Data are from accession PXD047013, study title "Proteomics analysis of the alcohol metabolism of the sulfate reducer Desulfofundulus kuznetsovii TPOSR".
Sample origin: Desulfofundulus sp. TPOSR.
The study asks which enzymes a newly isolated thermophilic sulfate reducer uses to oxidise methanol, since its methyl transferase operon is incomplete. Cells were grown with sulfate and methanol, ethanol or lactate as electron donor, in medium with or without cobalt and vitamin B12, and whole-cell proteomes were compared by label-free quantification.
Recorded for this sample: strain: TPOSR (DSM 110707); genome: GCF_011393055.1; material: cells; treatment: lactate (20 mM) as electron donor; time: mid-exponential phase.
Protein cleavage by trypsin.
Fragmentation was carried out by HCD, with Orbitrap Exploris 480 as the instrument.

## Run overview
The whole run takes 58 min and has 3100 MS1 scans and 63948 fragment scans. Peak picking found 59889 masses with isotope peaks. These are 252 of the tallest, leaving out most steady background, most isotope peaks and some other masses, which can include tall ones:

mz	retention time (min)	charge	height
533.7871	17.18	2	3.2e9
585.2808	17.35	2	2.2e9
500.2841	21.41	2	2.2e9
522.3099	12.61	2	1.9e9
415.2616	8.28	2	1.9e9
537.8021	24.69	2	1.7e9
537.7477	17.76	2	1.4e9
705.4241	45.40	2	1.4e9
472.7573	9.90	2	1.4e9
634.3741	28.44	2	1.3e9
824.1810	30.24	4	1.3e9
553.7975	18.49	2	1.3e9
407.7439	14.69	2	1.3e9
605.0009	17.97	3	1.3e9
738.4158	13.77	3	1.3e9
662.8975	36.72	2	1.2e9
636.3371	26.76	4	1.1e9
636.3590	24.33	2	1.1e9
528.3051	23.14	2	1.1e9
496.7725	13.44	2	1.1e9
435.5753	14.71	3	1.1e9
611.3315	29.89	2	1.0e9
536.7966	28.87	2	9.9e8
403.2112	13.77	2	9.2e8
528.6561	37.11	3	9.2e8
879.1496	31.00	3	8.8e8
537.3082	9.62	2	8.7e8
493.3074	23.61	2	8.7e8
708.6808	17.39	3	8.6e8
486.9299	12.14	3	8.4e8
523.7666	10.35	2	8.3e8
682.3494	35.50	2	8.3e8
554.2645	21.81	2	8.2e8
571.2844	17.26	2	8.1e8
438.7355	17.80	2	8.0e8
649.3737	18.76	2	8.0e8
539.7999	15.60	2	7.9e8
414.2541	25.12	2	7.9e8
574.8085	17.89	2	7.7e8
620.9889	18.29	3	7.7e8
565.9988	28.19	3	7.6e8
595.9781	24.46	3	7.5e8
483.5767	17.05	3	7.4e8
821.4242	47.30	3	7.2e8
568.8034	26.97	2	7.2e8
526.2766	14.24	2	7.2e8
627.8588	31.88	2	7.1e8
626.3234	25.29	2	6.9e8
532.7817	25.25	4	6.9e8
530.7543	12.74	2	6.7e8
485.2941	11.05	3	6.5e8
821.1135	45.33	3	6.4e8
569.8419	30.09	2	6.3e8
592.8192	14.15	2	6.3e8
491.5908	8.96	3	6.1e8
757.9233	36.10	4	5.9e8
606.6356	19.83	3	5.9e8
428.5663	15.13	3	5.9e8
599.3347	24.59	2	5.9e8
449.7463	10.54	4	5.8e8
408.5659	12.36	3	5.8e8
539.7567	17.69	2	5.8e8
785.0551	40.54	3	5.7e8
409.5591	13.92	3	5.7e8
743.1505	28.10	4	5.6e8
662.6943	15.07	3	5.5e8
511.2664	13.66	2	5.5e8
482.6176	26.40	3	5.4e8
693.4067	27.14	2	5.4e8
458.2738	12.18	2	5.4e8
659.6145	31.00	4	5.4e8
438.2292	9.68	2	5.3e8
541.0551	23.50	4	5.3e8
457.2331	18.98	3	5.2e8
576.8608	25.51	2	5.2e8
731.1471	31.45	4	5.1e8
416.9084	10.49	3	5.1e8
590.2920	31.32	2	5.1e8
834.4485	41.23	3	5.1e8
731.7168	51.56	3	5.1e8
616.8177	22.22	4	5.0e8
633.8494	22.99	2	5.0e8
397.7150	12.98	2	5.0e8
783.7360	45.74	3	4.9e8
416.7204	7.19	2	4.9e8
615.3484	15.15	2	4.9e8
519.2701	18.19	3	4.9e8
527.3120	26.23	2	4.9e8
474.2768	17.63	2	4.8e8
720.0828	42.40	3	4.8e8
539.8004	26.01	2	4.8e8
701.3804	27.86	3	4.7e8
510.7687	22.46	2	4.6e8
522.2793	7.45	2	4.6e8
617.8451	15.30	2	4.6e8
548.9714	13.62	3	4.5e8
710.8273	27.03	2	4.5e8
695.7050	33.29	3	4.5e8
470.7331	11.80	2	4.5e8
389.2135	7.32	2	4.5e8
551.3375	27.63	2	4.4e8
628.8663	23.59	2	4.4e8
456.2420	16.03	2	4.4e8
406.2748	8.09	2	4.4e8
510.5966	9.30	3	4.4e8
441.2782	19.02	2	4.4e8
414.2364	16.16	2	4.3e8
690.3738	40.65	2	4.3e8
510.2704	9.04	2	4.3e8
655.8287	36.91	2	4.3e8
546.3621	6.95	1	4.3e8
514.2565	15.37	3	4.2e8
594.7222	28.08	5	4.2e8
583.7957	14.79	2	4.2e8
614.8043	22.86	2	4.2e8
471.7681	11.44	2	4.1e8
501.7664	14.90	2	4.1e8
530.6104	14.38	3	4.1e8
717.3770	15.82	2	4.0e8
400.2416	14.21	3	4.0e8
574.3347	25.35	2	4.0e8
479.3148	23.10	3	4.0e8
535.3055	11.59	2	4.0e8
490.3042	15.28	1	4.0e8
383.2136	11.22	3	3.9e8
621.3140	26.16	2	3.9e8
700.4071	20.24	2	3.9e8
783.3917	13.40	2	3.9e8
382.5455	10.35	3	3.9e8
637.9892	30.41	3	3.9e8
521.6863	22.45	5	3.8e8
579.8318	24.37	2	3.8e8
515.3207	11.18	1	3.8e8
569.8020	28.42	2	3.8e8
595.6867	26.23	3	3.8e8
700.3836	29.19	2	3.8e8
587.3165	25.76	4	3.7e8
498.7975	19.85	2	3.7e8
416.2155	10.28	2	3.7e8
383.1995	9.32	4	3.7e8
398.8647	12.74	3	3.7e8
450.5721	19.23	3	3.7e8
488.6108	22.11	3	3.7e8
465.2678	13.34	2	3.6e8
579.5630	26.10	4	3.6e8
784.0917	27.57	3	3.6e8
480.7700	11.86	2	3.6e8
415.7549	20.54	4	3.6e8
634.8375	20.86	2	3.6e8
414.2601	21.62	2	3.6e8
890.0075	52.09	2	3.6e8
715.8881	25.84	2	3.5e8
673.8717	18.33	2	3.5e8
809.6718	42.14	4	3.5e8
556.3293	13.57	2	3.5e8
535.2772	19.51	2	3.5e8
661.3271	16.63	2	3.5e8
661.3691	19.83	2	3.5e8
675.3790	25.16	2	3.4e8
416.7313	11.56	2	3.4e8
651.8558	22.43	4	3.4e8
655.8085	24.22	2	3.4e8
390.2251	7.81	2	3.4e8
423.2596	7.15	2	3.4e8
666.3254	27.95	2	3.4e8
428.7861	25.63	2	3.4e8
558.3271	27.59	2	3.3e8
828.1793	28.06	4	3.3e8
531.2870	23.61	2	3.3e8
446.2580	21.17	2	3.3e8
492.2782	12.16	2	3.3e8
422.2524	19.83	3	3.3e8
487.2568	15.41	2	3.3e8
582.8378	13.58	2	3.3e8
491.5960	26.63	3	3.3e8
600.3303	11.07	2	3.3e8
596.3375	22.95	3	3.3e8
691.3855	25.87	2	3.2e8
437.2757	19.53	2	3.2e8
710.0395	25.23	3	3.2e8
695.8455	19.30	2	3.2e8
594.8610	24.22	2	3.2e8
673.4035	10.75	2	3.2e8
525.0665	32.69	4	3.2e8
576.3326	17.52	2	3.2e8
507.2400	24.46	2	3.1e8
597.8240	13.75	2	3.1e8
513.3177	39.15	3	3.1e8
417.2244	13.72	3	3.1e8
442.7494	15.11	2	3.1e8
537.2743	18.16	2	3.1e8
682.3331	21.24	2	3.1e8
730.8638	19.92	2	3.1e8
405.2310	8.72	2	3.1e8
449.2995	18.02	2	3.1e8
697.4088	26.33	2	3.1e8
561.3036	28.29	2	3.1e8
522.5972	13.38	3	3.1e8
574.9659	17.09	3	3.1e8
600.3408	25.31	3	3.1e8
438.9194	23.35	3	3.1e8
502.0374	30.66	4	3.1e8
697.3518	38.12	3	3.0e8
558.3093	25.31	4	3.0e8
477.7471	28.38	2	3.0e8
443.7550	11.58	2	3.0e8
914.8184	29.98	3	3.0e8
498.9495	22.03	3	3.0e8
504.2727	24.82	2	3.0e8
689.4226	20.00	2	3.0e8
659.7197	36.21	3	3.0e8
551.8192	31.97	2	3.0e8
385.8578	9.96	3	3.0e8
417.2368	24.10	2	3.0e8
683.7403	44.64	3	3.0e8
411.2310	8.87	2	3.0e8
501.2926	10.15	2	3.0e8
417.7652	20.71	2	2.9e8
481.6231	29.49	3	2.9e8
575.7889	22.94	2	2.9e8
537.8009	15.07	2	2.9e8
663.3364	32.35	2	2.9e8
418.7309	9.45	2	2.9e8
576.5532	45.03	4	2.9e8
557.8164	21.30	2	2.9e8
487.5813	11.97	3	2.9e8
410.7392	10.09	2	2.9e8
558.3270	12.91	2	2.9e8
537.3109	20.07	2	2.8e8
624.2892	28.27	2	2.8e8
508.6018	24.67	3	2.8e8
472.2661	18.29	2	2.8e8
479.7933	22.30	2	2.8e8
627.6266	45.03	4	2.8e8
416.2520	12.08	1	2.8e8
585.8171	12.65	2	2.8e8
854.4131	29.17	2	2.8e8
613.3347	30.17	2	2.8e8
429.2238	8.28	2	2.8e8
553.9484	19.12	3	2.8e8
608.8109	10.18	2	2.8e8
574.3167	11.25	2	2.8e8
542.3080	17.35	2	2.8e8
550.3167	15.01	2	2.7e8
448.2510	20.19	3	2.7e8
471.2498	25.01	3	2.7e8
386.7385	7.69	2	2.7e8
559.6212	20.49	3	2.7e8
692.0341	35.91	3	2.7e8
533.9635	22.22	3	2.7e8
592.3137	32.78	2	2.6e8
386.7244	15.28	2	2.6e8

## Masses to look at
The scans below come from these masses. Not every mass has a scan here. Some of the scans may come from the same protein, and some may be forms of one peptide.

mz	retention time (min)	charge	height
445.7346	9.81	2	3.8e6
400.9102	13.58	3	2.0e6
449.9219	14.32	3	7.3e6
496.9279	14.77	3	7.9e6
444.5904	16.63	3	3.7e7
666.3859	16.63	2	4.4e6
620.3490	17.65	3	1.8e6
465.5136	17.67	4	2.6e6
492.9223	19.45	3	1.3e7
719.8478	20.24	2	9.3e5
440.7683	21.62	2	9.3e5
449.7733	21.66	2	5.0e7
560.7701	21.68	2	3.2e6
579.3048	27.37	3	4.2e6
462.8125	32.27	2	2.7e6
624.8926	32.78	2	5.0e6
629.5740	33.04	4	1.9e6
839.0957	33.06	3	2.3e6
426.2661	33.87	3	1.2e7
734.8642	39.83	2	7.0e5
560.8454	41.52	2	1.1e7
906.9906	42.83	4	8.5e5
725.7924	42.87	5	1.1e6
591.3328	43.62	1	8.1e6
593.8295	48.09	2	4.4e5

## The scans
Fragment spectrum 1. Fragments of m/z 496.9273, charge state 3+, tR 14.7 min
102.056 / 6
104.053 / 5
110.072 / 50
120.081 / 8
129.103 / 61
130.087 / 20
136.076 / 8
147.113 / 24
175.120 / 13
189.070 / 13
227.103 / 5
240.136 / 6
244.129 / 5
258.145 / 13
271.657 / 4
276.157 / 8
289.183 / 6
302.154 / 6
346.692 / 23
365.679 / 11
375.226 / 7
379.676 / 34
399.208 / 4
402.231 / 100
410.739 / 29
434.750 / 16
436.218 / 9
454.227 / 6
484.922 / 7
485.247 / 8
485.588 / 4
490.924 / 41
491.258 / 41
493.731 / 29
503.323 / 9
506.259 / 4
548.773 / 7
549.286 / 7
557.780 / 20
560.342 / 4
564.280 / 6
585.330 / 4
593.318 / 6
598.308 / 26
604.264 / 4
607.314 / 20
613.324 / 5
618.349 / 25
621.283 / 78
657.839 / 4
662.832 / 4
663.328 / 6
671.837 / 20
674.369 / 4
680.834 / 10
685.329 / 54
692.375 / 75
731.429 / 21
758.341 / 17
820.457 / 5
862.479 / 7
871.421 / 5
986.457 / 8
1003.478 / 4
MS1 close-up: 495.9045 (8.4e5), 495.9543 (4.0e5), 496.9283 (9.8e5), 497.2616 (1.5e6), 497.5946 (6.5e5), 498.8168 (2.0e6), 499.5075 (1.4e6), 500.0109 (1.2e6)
Peak annotations:
147.113,y1
276.157,y2
375.226,y3
503.323,y4
618.349,y5
731.429,y6
434.750,y7^2
506.259,b4
621.283,b5
758.341,b6
379.676,b6^2
871.421,b7
436.218,b7^2
986.457,b8
493.731,b8^2
557.780,b9^2
607.314,b10^2
671.837,b11^2
129.103,y1-18
130.087,y1-17
258.145,y2-18
548.773,b9-18^2
598.308,b10-18^2
662.832,b11-18^2
663.328,b11-17^2
490.924,parent-18^3
244.129,int. DK
102.056,Imm-E
104.053,Imm-M
110.072,Imm-H
120.081,Imm-F
491.258,parent-18^3 13C
Suggested sequence: RAMFDHLDKVEK
Confidence in the match: high, 99%
Protein: Transcriptional regulator, GntR family (SAMN02745219_01077, A0A1M6E072, Desulfofundulus thermosubterraneus)

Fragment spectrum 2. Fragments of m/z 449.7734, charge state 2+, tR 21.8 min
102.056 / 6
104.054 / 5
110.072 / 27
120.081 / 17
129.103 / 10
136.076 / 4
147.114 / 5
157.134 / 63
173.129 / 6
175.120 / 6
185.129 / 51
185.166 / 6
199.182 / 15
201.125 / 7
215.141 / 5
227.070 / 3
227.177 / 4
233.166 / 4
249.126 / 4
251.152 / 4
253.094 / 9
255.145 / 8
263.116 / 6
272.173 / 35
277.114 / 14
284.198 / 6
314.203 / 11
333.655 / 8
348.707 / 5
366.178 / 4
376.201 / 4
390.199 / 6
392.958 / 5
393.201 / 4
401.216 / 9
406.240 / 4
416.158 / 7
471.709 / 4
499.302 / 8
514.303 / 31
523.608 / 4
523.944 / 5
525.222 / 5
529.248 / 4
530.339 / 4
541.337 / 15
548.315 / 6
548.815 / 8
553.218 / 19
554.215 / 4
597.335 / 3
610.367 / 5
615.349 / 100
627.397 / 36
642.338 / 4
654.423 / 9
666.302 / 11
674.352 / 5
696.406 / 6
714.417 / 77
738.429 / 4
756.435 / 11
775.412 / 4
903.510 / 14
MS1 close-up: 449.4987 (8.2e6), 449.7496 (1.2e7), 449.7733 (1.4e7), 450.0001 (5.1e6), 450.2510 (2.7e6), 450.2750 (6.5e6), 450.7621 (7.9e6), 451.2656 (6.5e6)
Peak annotations:
175.120,y1
272.173,y2
401.216,y3
514.303,y4
615.349,y5
714.417,y6
185.129,b2
284.198,b3
255.145,y2-17
597.335,y5-18
696.406,y6-18
348.707,y6-18^2
157.134,a2
173.129,int. VT-28
201.125,int. VT
215.141,int. TL
102.056,Imm-E
Suggested sequence: ALVTLEPR
Confidence in the match: high, 99%
Protein: Quinolinate synthase (nadA, A0A1M6DZT5, Desulfofundulus thermosubterraneus)

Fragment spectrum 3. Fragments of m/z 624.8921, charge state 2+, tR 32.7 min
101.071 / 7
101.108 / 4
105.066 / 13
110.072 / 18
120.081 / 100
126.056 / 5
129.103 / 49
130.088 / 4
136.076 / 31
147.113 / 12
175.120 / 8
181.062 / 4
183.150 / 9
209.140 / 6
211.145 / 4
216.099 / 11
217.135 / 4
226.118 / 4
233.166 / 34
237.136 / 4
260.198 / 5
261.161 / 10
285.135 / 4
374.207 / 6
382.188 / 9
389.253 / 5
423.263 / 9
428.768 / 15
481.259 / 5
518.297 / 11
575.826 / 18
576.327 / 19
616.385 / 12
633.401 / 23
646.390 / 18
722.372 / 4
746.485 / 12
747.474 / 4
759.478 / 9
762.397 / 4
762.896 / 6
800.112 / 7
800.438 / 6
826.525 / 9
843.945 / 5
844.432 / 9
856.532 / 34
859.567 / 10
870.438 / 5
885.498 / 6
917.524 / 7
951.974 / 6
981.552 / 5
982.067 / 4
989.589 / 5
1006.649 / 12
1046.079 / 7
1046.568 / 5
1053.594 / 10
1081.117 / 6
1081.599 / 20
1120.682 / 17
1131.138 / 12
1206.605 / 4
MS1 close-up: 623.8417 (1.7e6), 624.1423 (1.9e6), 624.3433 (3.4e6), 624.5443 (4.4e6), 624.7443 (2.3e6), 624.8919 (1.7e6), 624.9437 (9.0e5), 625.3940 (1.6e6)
Peak annotations:
147.113,y1
260.198,y2
423.263,y3
633.401,y5
746.485,y6
859.567,y7
1006.649,y8
1120.682,y9
616.385,b5
826.525,b7
989.589,b8
129.103,y1-18
130.088,y1-17
226.118,b2-17
101.108,a1
374.207,int. PIY
120.081,Imm-F
136.076,Imm-Y
Suggested sequence: KNFILPIYLK
Confidence in the match: high, 99%
Protein: Trehalose synthase (ADP-glucose) (SAMN02745219_00154, A0A1M6AI09, Desulfofundulus thermosubterraneus)
Probable co-eluting peptide: FLSQPFHVAEQFTGRPGVYVPLKETIR (5+), giving y1 175.120, b2 261.161, y3 389.253, y4 518.297, y5 646.390, y6 759.478, y7 856.532

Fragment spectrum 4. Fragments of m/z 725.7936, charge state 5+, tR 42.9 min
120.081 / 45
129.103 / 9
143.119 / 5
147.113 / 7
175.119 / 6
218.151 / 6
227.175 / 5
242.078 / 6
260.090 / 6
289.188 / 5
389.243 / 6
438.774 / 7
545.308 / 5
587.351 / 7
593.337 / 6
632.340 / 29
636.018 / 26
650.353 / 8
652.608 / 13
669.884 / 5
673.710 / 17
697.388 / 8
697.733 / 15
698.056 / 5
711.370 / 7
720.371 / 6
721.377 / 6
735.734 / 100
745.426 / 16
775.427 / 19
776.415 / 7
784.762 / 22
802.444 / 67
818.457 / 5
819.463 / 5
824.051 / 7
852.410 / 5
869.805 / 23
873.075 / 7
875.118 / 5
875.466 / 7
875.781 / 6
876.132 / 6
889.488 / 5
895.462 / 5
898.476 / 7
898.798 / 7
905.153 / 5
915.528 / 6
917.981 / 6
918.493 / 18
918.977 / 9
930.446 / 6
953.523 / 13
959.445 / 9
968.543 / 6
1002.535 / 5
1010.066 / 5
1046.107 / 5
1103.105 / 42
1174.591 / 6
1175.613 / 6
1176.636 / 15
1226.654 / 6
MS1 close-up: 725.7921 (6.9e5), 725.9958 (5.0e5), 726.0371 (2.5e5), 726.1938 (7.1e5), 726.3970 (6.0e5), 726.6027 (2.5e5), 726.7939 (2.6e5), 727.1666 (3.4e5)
Peak annotations:
147.113,y1
218.151,y2
289.188,y3
545.308,y5
632.340,y6
745.426,y7
802.444,y8
915.528,y9
389.243,b7^2
438.774,b8^2
775.427,b13^2
953.523,b16^2
636.018,b16^3
1010.066,b17^2
673.710,b17^3
697.388,b18^3
1103.105,b19^2
735.734,b19^3
1176.636,b20^2
784.762,b20^3
875.118,b23^3
129.103,y1-18
227.175,int. IL
242.078,int. GDS-18
260.090,int. GDS
120.081,Imm-F
Suggested sequence: RAVILSHVYQRPEVQEIADFVGDSLGLSQQAAK
Confidence in the match: high, 99%
Protein: Quinolinate synthase (nadA, A0A1M6DZT5, Desulfofundulus thermosubterraneus)

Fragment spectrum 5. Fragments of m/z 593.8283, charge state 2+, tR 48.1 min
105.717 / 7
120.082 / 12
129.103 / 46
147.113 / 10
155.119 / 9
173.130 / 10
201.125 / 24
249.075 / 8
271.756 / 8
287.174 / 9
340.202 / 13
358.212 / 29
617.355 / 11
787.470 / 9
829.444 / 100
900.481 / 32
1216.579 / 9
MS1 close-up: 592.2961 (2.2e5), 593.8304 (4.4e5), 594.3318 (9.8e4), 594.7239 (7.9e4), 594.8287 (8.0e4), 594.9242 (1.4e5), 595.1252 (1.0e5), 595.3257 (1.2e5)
Peak annotations: -
Suggested sequence: not identified

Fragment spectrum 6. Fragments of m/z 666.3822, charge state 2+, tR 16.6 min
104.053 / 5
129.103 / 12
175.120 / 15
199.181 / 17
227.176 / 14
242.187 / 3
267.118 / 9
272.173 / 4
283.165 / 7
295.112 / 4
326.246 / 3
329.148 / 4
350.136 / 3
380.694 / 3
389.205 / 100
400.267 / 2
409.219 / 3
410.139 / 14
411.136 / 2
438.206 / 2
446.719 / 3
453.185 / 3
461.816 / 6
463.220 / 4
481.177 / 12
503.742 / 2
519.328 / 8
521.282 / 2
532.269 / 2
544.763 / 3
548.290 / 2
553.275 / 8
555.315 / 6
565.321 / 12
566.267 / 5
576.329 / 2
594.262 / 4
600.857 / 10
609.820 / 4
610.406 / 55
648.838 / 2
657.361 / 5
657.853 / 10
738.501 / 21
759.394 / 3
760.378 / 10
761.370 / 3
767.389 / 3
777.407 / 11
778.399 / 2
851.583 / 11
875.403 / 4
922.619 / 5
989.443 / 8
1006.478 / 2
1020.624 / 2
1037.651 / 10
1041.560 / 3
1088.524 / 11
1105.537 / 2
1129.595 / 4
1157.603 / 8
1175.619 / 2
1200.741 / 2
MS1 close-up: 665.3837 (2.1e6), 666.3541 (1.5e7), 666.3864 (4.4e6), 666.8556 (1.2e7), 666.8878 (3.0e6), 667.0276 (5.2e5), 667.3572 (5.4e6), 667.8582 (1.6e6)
Peak annotations:
175.120,y1
272.173,y2
400.267,y3
610.406,y5
738.501,y6
851.583,y7
922.619,y8
461.816,y8^2
1037.651,y9
519.328,y9^2
600.857,y10^2
295.112,b2
410.139,b3
481.177,b4
594.262,b5
1020.624,y9-17
267.118,a2
453.185,a4
566.267,a5
242.187,int. LK
350.136,int. YDA
463.220,int. YDAL
104.053,Imm-M
Suggested sequence: MYDALKPIKPR
Confidence in the match: high, 99%
Protein: Transcriptional regulator, GntR family (SAMN02745219_01077, A0A1M6E072, Desulfofundulus thermosubterraneus)
Probable co-eluting peptide: LIVNDPDRAYR (2+), giving b2 227.176, b3 326.246, y3 409.219, b5 555.315, y4 565.321, y6 777.407, y8 1006.478, y9 1105.537, b10 1157.603

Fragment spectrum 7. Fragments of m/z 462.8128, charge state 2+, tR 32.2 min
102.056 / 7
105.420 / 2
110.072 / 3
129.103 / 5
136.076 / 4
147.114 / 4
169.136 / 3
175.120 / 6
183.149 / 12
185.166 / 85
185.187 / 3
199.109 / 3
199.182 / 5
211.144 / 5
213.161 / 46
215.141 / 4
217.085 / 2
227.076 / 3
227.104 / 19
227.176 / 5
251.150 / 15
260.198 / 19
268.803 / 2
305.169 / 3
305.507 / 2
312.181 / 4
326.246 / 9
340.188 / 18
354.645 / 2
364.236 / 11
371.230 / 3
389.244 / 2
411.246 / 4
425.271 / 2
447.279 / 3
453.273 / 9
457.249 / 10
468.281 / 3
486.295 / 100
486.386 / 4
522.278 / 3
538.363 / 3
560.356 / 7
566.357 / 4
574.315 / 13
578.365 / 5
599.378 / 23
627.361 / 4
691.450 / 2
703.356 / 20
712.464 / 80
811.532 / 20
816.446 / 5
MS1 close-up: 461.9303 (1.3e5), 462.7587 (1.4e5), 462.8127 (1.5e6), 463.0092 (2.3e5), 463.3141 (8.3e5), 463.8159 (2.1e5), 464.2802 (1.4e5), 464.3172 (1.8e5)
Peak annotations:
147.114,y1
260.198,y2
389.244,y3
486.295,y4
599.378,y5
712.464,y6
811.532,y7
213.161,b2
326.246,b3
129.103,y1-18
371.230,y3-18
468.281,y4-18
185.166,a2
183.149,int. LP-28
199.109,int. PE-28
199.182,int. LL-28
211.144,int. LP
227.104,int. PE
227.176,int. LL
340.188,int. LPE
453.273,int. LLPE
102.056,Imm-E
Suggested sequence: IVLLPEIK
Confidence in the match: high, 99%
Protein: Quinolinate synthase (nadA, A0A1M6DZT5, Desulfofundulus thermosubterraneus)

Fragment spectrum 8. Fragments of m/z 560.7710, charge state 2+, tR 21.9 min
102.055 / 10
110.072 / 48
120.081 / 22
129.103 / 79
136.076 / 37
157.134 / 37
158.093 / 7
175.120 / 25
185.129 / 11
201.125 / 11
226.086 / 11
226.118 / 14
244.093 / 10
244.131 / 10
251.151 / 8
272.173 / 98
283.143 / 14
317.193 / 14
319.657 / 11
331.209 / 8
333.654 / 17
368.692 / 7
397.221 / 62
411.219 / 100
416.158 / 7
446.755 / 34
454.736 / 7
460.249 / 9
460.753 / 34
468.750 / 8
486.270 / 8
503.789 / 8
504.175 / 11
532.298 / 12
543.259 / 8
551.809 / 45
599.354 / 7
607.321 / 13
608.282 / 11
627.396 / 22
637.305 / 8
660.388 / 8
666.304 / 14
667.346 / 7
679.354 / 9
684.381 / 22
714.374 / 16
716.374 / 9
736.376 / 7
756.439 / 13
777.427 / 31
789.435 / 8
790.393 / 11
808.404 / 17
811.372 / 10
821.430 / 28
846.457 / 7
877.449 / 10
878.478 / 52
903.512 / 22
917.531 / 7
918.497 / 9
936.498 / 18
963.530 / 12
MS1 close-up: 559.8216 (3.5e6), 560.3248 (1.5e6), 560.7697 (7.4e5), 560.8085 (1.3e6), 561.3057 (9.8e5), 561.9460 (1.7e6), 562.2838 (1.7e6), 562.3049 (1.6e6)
Peak annotations:
175.120,y1
272.173,y2
486.270,y4
599.354,y5
714.374,y6
877.449,y7
244.093,b2
158.093,y1-17
226.086,b2-18
504.175,b4-18
102.055,a1
136.076,Imm-Y
Suggested sequence: ENYDLVDPR
Confidence in the match: high, 99%
Protein: Trehalose synthase (ADP-glucose) (SAMN02745219_00154, A0A1M6AI09, Desulfofundulus thermosubterraneus)

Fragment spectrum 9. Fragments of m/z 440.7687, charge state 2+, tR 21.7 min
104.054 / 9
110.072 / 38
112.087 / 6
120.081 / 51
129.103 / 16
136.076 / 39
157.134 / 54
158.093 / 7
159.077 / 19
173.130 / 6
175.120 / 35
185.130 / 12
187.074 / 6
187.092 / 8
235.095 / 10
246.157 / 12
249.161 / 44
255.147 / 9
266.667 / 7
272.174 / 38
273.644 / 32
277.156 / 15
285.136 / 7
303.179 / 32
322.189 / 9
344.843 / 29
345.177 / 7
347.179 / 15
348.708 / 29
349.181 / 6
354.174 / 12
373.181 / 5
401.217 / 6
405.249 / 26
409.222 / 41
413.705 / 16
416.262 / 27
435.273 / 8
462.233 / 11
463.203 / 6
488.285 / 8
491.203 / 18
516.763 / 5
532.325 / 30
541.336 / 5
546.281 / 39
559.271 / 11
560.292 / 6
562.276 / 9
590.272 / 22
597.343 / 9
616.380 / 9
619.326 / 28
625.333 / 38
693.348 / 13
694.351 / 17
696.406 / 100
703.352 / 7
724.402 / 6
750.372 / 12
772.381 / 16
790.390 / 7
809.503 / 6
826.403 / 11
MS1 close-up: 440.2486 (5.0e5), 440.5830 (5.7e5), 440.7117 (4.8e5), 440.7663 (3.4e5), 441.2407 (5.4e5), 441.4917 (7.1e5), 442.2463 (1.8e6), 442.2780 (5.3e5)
Compared with scan 2, this peptide measures about 18.01 Da lighter. Recurring here: that scan's b2, y1, y2 and y3. Shifted by that mass: scan 2's y5 to 597.343, y6 to 696.406.
Peak annotations:
175.120,y1
272.174,y2
401.217,y3
597.343,y5
696.406,y6
348.708,y6^2
809.503,y7
405.249,y7^2
185.130,b2
158.093,y1-17
255.147,y2-17
157.134,a2
112.087,Imm-R-17
Suggested sequence: ALVT[-18.0106]LEPR
Confidence in the match: fairly high, 85%
Protein: Quinolinate synthase (nadA, A0A1M6DZT5, Desulfofundulus thermosubterraneus)

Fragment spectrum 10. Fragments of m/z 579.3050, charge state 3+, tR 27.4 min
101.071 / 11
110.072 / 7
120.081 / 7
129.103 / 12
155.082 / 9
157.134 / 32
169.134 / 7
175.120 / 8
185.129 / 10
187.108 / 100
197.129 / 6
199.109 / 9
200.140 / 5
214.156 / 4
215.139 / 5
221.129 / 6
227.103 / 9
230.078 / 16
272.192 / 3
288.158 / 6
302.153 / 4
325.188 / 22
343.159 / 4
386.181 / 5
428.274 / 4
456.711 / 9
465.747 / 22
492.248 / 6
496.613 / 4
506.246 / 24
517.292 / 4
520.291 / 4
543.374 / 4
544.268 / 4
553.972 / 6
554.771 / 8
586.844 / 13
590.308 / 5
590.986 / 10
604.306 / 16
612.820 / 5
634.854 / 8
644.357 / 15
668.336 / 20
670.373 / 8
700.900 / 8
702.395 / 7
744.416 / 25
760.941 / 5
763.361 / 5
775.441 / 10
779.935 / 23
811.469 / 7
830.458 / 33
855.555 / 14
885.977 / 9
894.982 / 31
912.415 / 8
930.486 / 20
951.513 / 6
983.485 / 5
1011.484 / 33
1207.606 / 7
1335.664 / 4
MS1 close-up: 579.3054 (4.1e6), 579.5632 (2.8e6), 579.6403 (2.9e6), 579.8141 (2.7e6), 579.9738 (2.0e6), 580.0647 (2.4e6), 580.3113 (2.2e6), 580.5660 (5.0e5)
Peak annotations:
187.108,y2
288.158,y3
386.181,b3
912.415,b8
456.711,b8^2
1011.484,b9
506.246,b9^2
554.771,b10^2
1207.606,b11
604.306,b11^2
1335.664,b12
668.336,b12^2
221.129,a2
983.485,a9
325.188,int. PVQ
101.071,Imm-Q
110.072,Imm-H
120.081,Imm-F
Suggested sequence: TFHNAFHGVPVQITPA
Confidence in the match: high, 99%
Protein: Trehalose synthase (ADP-glucose) (SAMN02745219_00154, A0A1M6AI09, Desulfofundulus thermosubterraneus)

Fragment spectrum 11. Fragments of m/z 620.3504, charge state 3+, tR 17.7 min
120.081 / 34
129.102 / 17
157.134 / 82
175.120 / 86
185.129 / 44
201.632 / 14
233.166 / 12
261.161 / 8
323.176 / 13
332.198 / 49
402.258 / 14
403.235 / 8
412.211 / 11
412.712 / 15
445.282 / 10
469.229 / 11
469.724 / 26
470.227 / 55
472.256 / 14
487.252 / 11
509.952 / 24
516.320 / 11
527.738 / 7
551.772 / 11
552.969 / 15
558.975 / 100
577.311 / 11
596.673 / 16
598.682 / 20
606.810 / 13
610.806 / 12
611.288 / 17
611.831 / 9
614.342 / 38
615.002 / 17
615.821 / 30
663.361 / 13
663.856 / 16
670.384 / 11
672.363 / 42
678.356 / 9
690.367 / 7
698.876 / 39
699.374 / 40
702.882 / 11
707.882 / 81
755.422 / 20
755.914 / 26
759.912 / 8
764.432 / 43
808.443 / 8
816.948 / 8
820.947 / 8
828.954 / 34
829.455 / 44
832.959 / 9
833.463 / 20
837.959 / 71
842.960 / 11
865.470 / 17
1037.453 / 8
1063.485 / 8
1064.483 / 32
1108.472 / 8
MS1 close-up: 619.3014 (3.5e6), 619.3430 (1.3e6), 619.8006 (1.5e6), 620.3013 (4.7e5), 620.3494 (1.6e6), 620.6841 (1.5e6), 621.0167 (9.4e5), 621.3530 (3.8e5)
Peak annotations:
175.120,y1
402.258,y3
201.632,y3^2
323.176,y5^2
487.252,y8^2
551.772,y9^2
615.821,y10^2
672.363,y11^2
707.882,y12^2
509.952,y13^3
837.959,y14^2
558.975,y14^3
596.673,y15^3
185.129,b2
332.198,b3
445.282,b4
516.320,b5
842.960,b15^2
606.810,y10-18^2
663.856,y11-17^2
698.876,y12-18^2
699.374,y12-17^2
755.422,y13-18^2
828.954,y14-18^2
663.361,b12-17^2
755.914,b14-18^2
157.134,a2
614.342,parent-18^3
233.166,int. IF-28
261.161,int. IF
120.081,Imm-F
829.455,y14-18^2 13C
Suggested sequence: AIFLAIKEGRDQDARR
Confidence in the match: high, 99%
Protein: Transcriptional regulator, GntR family (SAMN02745219_01077, A0A1M6E072, Desulfofundulus thermosubterraneus)

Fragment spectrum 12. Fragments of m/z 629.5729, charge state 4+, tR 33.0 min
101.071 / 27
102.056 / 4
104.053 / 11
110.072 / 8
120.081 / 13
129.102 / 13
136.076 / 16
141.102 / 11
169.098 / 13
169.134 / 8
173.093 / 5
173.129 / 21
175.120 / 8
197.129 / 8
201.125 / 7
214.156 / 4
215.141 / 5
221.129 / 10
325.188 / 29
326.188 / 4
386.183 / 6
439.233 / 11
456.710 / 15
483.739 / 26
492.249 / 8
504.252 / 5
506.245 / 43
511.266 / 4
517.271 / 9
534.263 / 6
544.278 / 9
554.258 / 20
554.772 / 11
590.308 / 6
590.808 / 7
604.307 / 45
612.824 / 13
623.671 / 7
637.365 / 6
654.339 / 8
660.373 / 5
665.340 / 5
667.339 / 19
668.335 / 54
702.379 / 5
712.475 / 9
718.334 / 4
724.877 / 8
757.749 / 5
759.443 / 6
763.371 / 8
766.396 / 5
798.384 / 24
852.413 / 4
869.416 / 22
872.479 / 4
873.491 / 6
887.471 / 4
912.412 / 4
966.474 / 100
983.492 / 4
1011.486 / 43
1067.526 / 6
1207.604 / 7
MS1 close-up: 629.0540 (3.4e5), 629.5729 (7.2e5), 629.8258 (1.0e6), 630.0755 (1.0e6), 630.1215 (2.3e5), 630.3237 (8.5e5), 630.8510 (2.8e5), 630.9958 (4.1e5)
Against scan 10, the neutral mass is about 779.37 Da heavier. Shared peaks include that scan's b8, b8^2, b9, b9^2, b10^2, b11, b11^2 and b12^2. Moved by the same mass: that scan's y2 to 966.474 (y8 here), y3 to 1067.526 (y9 here).
Peak annotations:
175.120,y1
439.233,y3
554.258,y4
667.339,y5
798.384,y6
869.416,y7
966.474,y8
483.739,y8^2
1067.526,y9
534.263,y9^2
590.808,y10^2
386.183,b3
718.334,b6
912.412,b8
456.710,b8^2
1011.486,b9
506.245,b9^2
554.772,b10^2
1207.604,b11
604.307,b11^2
668.335,b12^2
724.877,b13^2
517.271,b14^3
766.396,b14-18^2
221.129,a2
983.492,a9
141.102,int. PA-28
169.098,int. PA
169.134,int. VP-28
197.129,int. VP
215.141,int. IT
325.188,int. PVQ
101.071,Imm-Q
104.053,Imm-M
110.072,Imm-H
120.081,Imm-F
136.076,Imm-Y
Suggested sequence: TFHNAFHGVPVQITPAMLDTYR
Confidence in the match: high, 99%
Protein: Trehalose synthase (ADP-glucose) (SAMN02745219_00154, A0A1M6AI09, Desulfofundulus thermosubterraneus)

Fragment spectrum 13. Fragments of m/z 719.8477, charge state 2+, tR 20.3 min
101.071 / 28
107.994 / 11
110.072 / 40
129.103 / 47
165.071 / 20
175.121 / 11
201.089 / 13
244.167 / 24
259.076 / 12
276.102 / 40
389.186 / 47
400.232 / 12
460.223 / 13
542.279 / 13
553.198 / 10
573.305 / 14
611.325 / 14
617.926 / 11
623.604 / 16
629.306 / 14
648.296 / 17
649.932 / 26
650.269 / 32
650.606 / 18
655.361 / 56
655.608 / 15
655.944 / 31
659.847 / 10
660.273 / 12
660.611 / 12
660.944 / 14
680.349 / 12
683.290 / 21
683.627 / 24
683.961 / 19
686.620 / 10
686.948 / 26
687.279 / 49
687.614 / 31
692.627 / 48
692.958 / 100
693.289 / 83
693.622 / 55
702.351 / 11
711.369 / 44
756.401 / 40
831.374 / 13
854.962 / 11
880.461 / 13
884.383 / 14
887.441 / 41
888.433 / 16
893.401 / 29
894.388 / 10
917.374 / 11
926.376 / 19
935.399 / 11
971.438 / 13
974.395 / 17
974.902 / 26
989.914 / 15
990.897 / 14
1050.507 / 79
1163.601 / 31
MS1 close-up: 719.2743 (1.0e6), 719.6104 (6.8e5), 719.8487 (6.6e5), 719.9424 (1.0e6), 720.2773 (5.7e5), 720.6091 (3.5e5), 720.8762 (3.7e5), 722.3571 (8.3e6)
Peak annotations:
175.121,y1
400.232,y3
756.401,y7
887.441,y8
1050.507,y9
1163.601,y10
276.102,b2
389.186,b3
683.290,b5
259.076,b2-17
101.071,Imm-Q
Suggested sequence: M[+15.9949]QLYMTPGTPQR
Confidence in the match: high, 99%
Protein: Transcriptional regulator, GntR family (SAMN02745219_01077, A0A1M6E072, Desulfofundulus thermosubterraneus)

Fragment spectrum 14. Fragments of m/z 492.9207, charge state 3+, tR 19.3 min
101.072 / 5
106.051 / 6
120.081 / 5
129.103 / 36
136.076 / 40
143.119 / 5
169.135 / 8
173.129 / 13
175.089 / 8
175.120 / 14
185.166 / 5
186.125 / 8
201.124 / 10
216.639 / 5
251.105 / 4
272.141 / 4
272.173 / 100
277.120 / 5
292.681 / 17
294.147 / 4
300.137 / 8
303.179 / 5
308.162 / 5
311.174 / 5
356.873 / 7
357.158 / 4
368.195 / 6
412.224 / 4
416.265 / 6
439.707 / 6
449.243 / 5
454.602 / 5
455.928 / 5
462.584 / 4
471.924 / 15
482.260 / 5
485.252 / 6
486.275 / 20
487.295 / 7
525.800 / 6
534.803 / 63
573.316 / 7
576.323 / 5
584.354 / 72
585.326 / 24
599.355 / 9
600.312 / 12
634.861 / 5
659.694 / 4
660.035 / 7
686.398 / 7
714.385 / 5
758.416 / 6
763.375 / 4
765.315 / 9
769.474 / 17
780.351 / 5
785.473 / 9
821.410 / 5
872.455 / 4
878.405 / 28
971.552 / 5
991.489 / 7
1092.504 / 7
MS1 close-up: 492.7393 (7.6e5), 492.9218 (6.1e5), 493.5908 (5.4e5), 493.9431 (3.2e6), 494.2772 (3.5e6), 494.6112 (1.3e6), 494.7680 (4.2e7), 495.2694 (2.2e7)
Relative to scan 8, the neutral mass is about 356.21 Da heavier. The peaks in common include scan 8's y1, y2, y5 and y6. Moved by the same mass: that scan's b2 to 600.312 (b5 here).
Peak annotations:
175.120,y1
272.173,y2
599.355,y5
714.385,y6
201.124,b2
600.312,b5
763.375,b6
878.405,b7
439.707,b7^2
991.489,b8
173.129,a2
136.076,Imm-Y
Suggested sequence: ISRENYDLVDPR
Confidence in the match: high, 99%
Protein: Trehalose synthase (ADP-glucose) (SAMN02745219_00154, A0A1M6AI09, Desulfofundulus thermosubterraneus)

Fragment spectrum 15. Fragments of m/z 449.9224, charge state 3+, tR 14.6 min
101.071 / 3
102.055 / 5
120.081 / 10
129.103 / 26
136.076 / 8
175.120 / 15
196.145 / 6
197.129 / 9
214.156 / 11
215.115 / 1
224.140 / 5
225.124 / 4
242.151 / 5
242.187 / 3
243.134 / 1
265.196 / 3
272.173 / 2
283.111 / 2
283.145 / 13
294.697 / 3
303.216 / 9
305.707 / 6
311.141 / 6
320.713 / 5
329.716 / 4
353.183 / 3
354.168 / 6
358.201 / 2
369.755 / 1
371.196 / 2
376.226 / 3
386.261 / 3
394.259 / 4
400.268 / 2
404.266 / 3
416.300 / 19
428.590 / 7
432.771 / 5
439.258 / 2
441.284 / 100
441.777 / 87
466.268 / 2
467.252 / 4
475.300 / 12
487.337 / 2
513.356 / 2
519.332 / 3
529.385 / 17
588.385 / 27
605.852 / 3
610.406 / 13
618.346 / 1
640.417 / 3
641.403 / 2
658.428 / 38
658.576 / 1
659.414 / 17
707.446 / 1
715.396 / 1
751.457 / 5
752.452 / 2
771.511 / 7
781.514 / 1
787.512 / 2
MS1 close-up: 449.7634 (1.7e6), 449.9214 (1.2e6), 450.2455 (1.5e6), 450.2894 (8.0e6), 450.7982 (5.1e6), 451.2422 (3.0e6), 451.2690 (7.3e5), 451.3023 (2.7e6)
Against scan 6, this peptide measures about 16.00 Da heavier. Recurring here: scan 6's y1, y2, y3, y5 and y9^2.
Peak annotations:
175.120,y1
272.173,y2
400.268,y3
513.356,y4
610.406,y5
305.707,y5^2
369.755,y6^2
519.332,y9^2
283.111,a2
428.590,parent-64^3
136.076,Imm-Y
Suggested sequence: M[+15.9949]YDALKPIKPR
Confidence in the match: fairly high, 90%
Protein: Transcriptional regulator, GntR family (SAMN02745219_01077, A0A1M6E072, Desulfofundulus thermosubterraneus)

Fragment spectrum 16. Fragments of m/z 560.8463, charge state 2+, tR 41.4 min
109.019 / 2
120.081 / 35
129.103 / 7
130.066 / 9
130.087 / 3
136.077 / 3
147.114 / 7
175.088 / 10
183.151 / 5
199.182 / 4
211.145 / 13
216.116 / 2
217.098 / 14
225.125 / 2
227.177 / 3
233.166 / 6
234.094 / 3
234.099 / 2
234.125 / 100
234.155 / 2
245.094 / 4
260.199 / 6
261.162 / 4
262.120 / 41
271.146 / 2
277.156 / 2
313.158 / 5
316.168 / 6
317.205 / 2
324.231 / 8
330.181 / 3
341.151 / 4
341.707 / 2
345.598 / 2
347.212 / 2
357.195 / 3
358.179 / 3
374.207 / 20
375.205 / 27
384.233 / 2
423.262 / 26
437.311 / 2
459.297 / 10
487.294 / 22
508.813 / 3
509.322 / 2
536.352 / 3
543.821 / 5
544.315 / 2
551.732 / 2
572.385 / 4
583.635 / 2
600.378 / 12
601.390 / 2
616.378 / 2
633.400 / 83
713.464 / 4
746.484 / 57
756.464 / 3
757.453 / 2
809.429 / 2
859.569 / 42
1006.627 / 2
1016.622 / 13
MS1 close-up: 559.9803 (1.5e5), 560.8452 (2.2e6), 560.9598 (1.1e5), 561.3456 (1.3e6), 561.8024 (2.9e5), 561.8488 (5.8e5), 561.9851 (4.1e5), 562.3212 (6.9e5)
Against scan 3, the neutral mass is about 128.09 Da lighter. The peaks in common include that scan's y1, y2, y3, y5, y6 and y7.
Peak annotations:
147.114,y1
260.199,y2
423.262,y3
536.352,y4
633.400,y5
317.205,y5^2
746.484,y6
859.569,y7
262.120,b2
375.205,b3
129.103,y1-18
130.087,y1-17
616.378,y5-17
245.094,b2-17
357.195,b3-18
358.179,b3-17
234.125,a2
347.212,a3
183.151,int. LP-28
199.182,int. IL-28
211.145,int. LP
227.177,int. IL
233.166,int. FI-28
261.162,int. FI
277.156,int. IY
324.231,int. ILP
374.207,int. PIY
437.311,int. ILPI
487.294,int. LPIY
120.081,Imm-F
136.077,Imm-Y
Suggested sequence: NFILPIYLK
Confidence in the match: high, 99%
Protein: Trehalose synthase (ADP-glucose) (SAMN02745219_00154, A0A1M6AI09, Desulfofundulus thermosubterraneus)

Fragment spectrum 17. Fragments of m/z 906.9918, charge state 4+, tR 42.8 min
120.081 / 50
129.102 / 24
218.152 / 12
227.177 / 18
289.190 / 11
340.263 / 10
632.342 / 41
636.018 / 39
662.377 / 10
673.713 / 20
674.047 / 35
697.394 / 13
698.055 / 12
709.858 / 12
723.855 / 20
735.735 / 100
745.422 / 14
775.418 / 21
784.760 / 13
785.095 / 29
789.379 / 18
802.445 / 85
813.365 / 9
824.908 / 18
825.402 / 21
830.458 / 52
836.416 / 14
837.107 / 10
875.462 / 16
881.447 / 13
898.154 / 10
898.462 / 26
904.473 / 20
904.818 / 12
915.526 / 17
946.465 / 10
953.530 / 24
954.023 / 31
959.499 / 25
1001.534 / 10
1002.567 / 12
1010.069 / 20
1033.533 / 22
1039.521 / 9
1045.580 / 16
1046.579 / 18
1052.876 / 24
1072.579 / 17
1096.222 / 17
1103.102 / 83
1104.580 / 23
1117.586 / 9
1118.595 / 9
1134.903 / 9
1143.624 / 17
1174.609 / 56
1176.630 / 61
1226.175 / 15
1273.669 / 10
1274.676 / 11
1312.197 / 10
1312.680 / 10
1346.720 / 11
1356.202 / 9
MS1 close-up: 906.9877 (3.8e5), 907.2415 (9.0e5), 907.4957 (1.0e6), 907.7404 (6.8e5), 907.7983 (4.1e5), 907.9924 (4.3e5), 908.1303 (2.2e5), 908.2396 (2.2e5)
The same neutral mass as scan 4, in a different charge state and at about the same time. Recurring here: that scan's b20^2, b20^3, y2, y3, y6, y7, y8 and y9.
Peak annotations:
218.152,y2
289.190,y3
632.342,y6
745.422,y7
802.445,y8
915.526,y9
1002.567,y10
1117.586,y11
1174.609,y12
1273.669,y13
662.377,b11^2
953.530,b16^2
636.018,b16^3
1010.069,b17^2
673.713,b17^3
1045.580,b18^2
697.394,b18^3
1103.102,b19^2
735.735,b19^3
1176.630,b20^2
784.760,b20^3
1226.175,b21^2
1312.197,b23^2
129.102,y1-18
1001.534,b17-17^2
1346.720,b24-18^2
227.177,int. IL
120.081,Imm-F
674.047,b17^3 13C
785.095,b20^3 13C
954.023,b16^2 13C
1118.595,y11 13C
1274.676,y13 13C
Suggested sequence: RAVILSHVYQRPEVQEIADFVGDSLGLSQQAAK
Confidence in the match: high, 99%
Protein: Quinolinate synthase (nadA, A0A1M6DZT5, Desulfofundulus thermosubterraneus)
Probable co-eluting peptide: AKGGTEVHFGEYGLMALEPAWITSR (3+), giving y7 830.458, y8 959.499, y9 1072.579, y10 1143.624

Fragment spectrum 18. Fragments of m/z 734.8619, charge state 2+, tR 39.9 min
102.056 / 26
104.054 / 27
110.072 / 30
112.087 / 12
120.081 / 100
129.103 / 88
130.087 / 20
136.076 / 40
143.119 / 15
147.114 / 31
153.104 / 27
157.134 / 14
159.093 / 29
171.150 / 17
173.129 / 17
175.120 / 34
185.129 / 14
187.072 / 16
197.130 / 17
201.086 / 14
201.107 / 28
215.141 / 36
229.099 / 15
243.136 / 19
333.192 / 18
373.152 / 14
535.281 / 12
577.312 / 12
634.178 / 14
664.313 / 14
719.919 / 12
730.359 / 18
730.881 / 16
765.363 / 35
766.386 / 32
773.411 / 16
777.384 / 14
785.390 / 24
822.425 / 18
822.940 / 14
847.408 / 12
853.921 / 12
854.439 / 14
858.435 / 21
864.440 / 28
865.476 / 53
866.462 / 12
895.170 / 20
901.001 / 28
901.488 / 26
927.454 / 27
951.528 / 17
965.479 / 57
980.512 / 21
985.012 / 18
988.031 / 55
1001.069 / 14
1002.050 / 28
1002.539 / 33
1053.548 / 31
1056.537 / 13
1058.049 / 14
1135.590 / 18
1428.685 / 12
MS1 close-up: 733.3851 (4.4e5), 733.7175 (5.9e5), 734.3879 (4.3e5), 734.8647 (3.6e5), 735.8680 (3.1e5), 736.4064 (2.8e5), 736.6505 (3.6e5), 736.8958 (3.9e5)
Peak annotations:
147.114,y1
333.192,y2
664.313,y5
765.363,y6
864.440,y7
965.479,y8
1135.590,y10
187.072,b2
129.103,y1-18
130.087,y1-17
847.408,y7-17
373.152,b4-18
102.056,a1
104.054,Imm-M
120.081,Imm-F
159.093,Imm-W
Suggested sequence: EGFGLTVTEAMWK
Confidence in the match: high, 99%
Protein: Trehalose synthase (ADP-glucose) (SAMN02745219_00154, A0A1M6AI09, Desulfofundulus thermosubterraneus)

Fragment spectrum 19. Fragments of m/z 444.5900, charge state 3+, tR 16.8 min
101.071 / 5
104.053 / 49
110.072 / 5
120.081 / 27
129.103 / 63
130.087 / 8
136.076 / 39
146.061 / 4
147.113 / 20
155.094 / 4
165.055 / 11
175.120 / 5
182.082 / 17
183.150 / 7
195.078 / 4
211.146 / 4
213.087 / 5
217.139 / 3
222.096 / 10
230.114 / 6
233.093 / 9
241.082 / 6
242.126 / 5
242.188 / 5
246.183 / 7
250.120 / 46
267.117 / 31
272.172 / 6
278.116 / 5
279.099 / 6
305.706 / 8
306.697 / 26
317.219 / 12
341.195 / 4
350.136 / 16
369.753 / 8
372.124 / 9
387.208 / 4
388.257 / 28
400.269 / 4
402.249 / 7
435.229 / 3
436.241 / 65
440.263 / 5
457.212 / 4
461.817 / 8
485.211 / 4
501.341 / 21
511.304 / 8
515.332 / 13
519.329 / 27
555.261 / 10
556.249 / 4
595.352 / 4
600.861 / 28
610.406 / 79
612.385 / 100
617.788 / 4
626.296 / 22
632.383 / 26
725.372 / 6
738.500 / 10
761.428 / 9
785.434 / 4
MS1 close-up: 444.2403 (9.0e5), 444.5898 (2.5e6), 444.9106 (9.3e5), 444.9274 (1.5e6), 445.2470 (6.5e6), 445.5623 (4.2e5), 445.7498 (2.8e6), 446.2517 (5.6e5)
The same neutral mass as scan 6, at another charge and at about the same time. Shared peaks include that scan's y1, y2, y3, y5, y6, y8^2, y9^2 and y10^2.
Peak annotations:
175.120,y1
272.172,y2
400.269,y3
610.406,y5
305.706,y5^2
738.500,y6
369.753,y6^2
461.817,y8^2
519.329,y9^2
600.861,y10^2
267.117,a2
350.136,int. YDA
104.053,Imm-M
136.076,Imm-Y
Suggested sequence: MYDALKPIKPR
Confidence in the match: high, 99%
Protein: Transcriptional regulator, GntR family (SAMN02745219_01077, A0A1M6E072, Desulfofundulus thermosubterraneus)

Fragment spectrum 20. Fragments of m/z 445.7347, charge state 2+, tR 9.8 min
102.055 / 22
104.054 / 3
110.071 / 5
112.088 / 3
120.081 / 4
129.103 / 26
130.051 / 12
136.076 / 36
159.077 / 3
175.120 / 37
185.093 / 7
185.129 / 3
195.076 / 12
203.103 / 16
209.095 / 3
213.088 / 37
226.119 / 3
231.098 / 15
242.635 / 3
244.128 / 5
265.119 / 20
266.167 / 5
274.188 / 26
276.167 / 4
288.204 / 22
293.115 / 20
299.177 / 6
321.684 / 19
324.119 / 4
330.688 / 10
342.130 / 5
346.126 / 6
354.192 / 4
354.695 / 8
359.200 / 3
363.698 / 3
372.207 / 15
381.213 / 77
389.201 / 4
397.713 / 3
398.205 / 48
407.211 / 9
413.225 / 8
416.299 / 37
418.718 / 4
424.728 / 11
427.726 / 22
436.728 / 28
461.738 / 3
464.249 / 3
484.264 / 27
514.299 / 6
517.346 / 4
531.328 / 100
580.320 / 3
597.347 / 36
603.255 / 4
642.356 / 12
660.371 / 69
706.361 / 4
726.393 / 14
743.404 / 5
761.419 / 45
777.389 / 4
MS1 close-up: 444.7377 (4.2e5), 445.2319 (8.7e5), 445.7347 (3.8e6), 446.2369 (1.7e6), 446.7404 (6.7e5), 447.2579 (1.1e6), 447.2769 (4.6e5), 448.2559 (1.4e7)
Peak annotations:
175.120,y1
288.204,y2
416.299,y3
531.328,y4
266.167,y4^2
660.371,y5
330.688,y5^2
761.419,y6
381.213,y6^2
130.051,b1
231.098,b2
514.299,y4-17
642.356,y5-18
321.684,y5-18^2
743.404,y6-18
372.207,y6-18^2
213.088,b2-18
342.130,b3-18
102.055,a1
203.103,a2
436.728,parent-18^2
244.128,int. DK
346.126,int. TED
112.088,Imm-R-17
Suggested sequence: [+42.0106]-STEDKIR
Confidence in the match: high, 99%
Protein: Quinolinate synthase (nadA, A0A1M6DZT5, Desulfofundulus thermosubterraneus)

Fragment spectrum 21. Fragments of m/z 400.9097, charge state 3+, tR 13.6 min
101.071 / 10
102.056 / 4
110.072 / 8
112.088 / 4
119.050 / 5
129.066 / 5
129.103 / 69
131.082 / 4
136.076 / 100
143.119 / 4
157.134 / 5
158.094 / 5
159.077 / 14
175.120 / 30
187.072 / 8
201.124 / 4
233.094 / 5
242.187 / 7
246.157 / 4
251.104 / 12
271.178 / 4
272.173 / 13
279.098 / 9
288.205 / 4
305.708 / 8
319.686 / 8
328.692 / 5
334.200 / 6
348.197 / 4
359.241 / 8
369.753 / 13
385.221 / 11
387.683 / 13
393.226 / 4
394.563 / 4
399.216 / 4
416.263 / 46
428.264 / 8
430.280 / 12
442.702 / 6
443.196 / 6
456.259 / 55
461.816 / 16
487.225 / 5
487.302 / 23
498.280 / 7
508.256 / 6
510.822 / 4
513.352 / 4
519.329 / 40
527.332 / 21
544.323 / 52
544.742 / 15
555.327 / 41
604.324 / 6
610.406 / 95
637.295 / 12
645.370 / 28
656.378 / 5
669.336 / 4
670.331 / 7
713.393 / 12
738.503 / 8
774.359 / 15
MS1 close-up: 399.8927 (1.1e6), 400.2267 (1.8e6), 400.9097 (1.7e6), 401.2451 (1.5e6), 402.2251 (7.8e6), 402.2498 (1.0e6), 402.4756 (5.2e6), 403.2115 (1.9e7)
Compared with scan 19, this peptide measures about 131.04 Da lighter. Shared peaks include scan 19's y1, y2, y5, y5^2, y6, y6^2, y8^2 and y9^2.
Peak annotations:
175.120,y1
272.173,y2
513.352,y4
610.406,y5
305.708,y5^2
738.503,y6
369.753,y6^2
461.816,y8^2
519.329,y9^2
279.098,b2
158.094,y1-17
510.822,y9-17^2
251.104,a2
112.088,Imm-R-17
136.076,Imm-Y
Suggested sequence: YDALKPIKPR
Confidence in the match: high, 99%
Protein: Transcriptional regulator, GntR family (SAMN02745219_01077, A0A1M6E072, Desulfofundulus thermosubterraneus)
Probable co-eluting peptide: RVEAVTGAGALR (3+), giving y2 288.205, y3 359.241, b3 385.221, y4 416.263, b4 456.259, y5 487.302, y6 544.323, b5 555.327, y7 645.370, b6 656.378, b7 713.393

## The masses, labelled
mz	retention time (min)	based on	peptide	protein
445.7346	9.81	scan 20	[+42.0106]-STEDKIR	nadA
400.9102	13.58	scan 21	YDALKPIKPR	Transcriptional regulator, GntR family (A0A1M6E072)
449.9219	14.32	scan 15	M[+15.9949]YDALKPIKPR	Transcriptional regulator, GntR family (A0A1M6E072)
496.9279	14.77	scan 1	RAMFDHLDKVEK	Transcriptional regulator, GntR family (A0A1M6E072)
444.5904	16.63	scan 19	MYDALKPIKPR	Transcriptional regulator, GntR family (A0A1M6E072)
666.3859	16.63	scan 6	MYDALKPIKPR	Transcriptional regulator, GntR family (A0A1M6E072)
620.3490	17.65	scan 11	AIFLAIKEGRDQDARR	Transcriptional regulator, GntR family (A0A1M6E072)
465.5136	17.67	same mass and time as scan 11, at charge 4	AIFLAIKEGRDQDARR	Transcriptional regulator, GntR family (A0A1M6E072)
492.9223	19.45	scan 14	ISRENYDLVDPR	Trehalose synthase (ADP-glucose) (A0A1M6AI09)
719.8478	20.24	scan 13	M[+15.9949]QLYMTPGTPQR	Transcriptional regulator, GntR family (A0A1M6E072)
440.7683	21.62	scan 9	ALVT[-18.0106]LEPR	nadA
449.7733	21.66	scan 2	ALVTLEPR	nadA
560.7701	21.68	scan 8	ENYDLVDPR	Trehalose synthase (ADP-glucose) (A0A1M6AI09)
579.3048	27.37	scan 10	TFHNAFHGVPVQITPA	Trehalose synthase (ADP-glucose) (A0A1M6AI09)
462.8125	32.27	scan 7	IVLLPEIK	nadA
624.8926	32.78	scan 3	KNFILPIYLK	Trehalose synthase (ADP-glucose) (A0A1M6AI09)
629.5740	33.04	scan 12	TFHNAFHGVPVQITPAMLDTYR	Trehalose synthase (ADP-glucose) (A0A1M6AI09)
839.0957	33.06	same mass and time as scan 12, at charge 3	TFHNAFHGVPVQITPAMLDTYR	Trehalose synthase (ADP-glucose) (A0A1M6AI09)
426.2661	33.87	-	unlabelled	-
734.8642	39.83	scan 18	EGFGLTVTEAMWK	Trehalose synthase (ADP-glucose) (A0A1M6AI09)
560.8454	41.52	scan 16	NFILPIYLK	Trehalose synthase (ADP-glucose) (A0A1M6AI09)
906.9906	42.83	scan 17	RAVILSHVYQRPEVQEIADFVGDSLGLSQQAAK	nadA
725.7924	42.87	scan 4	RAVILSHVYQRPEVQEIADFVGDSLGLSQQAAK	nadA
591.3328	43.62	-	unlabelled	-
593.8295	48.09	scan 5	unlabelled	-

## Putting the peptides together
- Scans 1, 6, 11, 13, 15, 19 and 21: 5 peptides of Transcriptional regulator, GntR family (SAMN02745219_01077, A0A1M6E072, Desulfofundulus thermosubterraneus). These scans cover residues 1-11, 186-197 and 204-230 of its 234 residues.
- Scans 2, 4, 7, 9, 17 and 20: 4 peptides of Quinolinate synthase (nadA, A0A1M6DZT5, Desulfofundulus thermosubterraneus). These scans cover residues 2-8, 22-54, 80-87 and 278-285 of its 307 residues.
- Scans 3, 8, 10, 12, 14, 16 and 18: 7 peptides of Trehalose synthase (ADP-glucose) (SAMN02745219_00154, A0A1M6AI09, Desulfofundulus thermosubterraneus). These scans cover residues 78-99, 101-112, 309-321 and 379-388 of its 402 residues.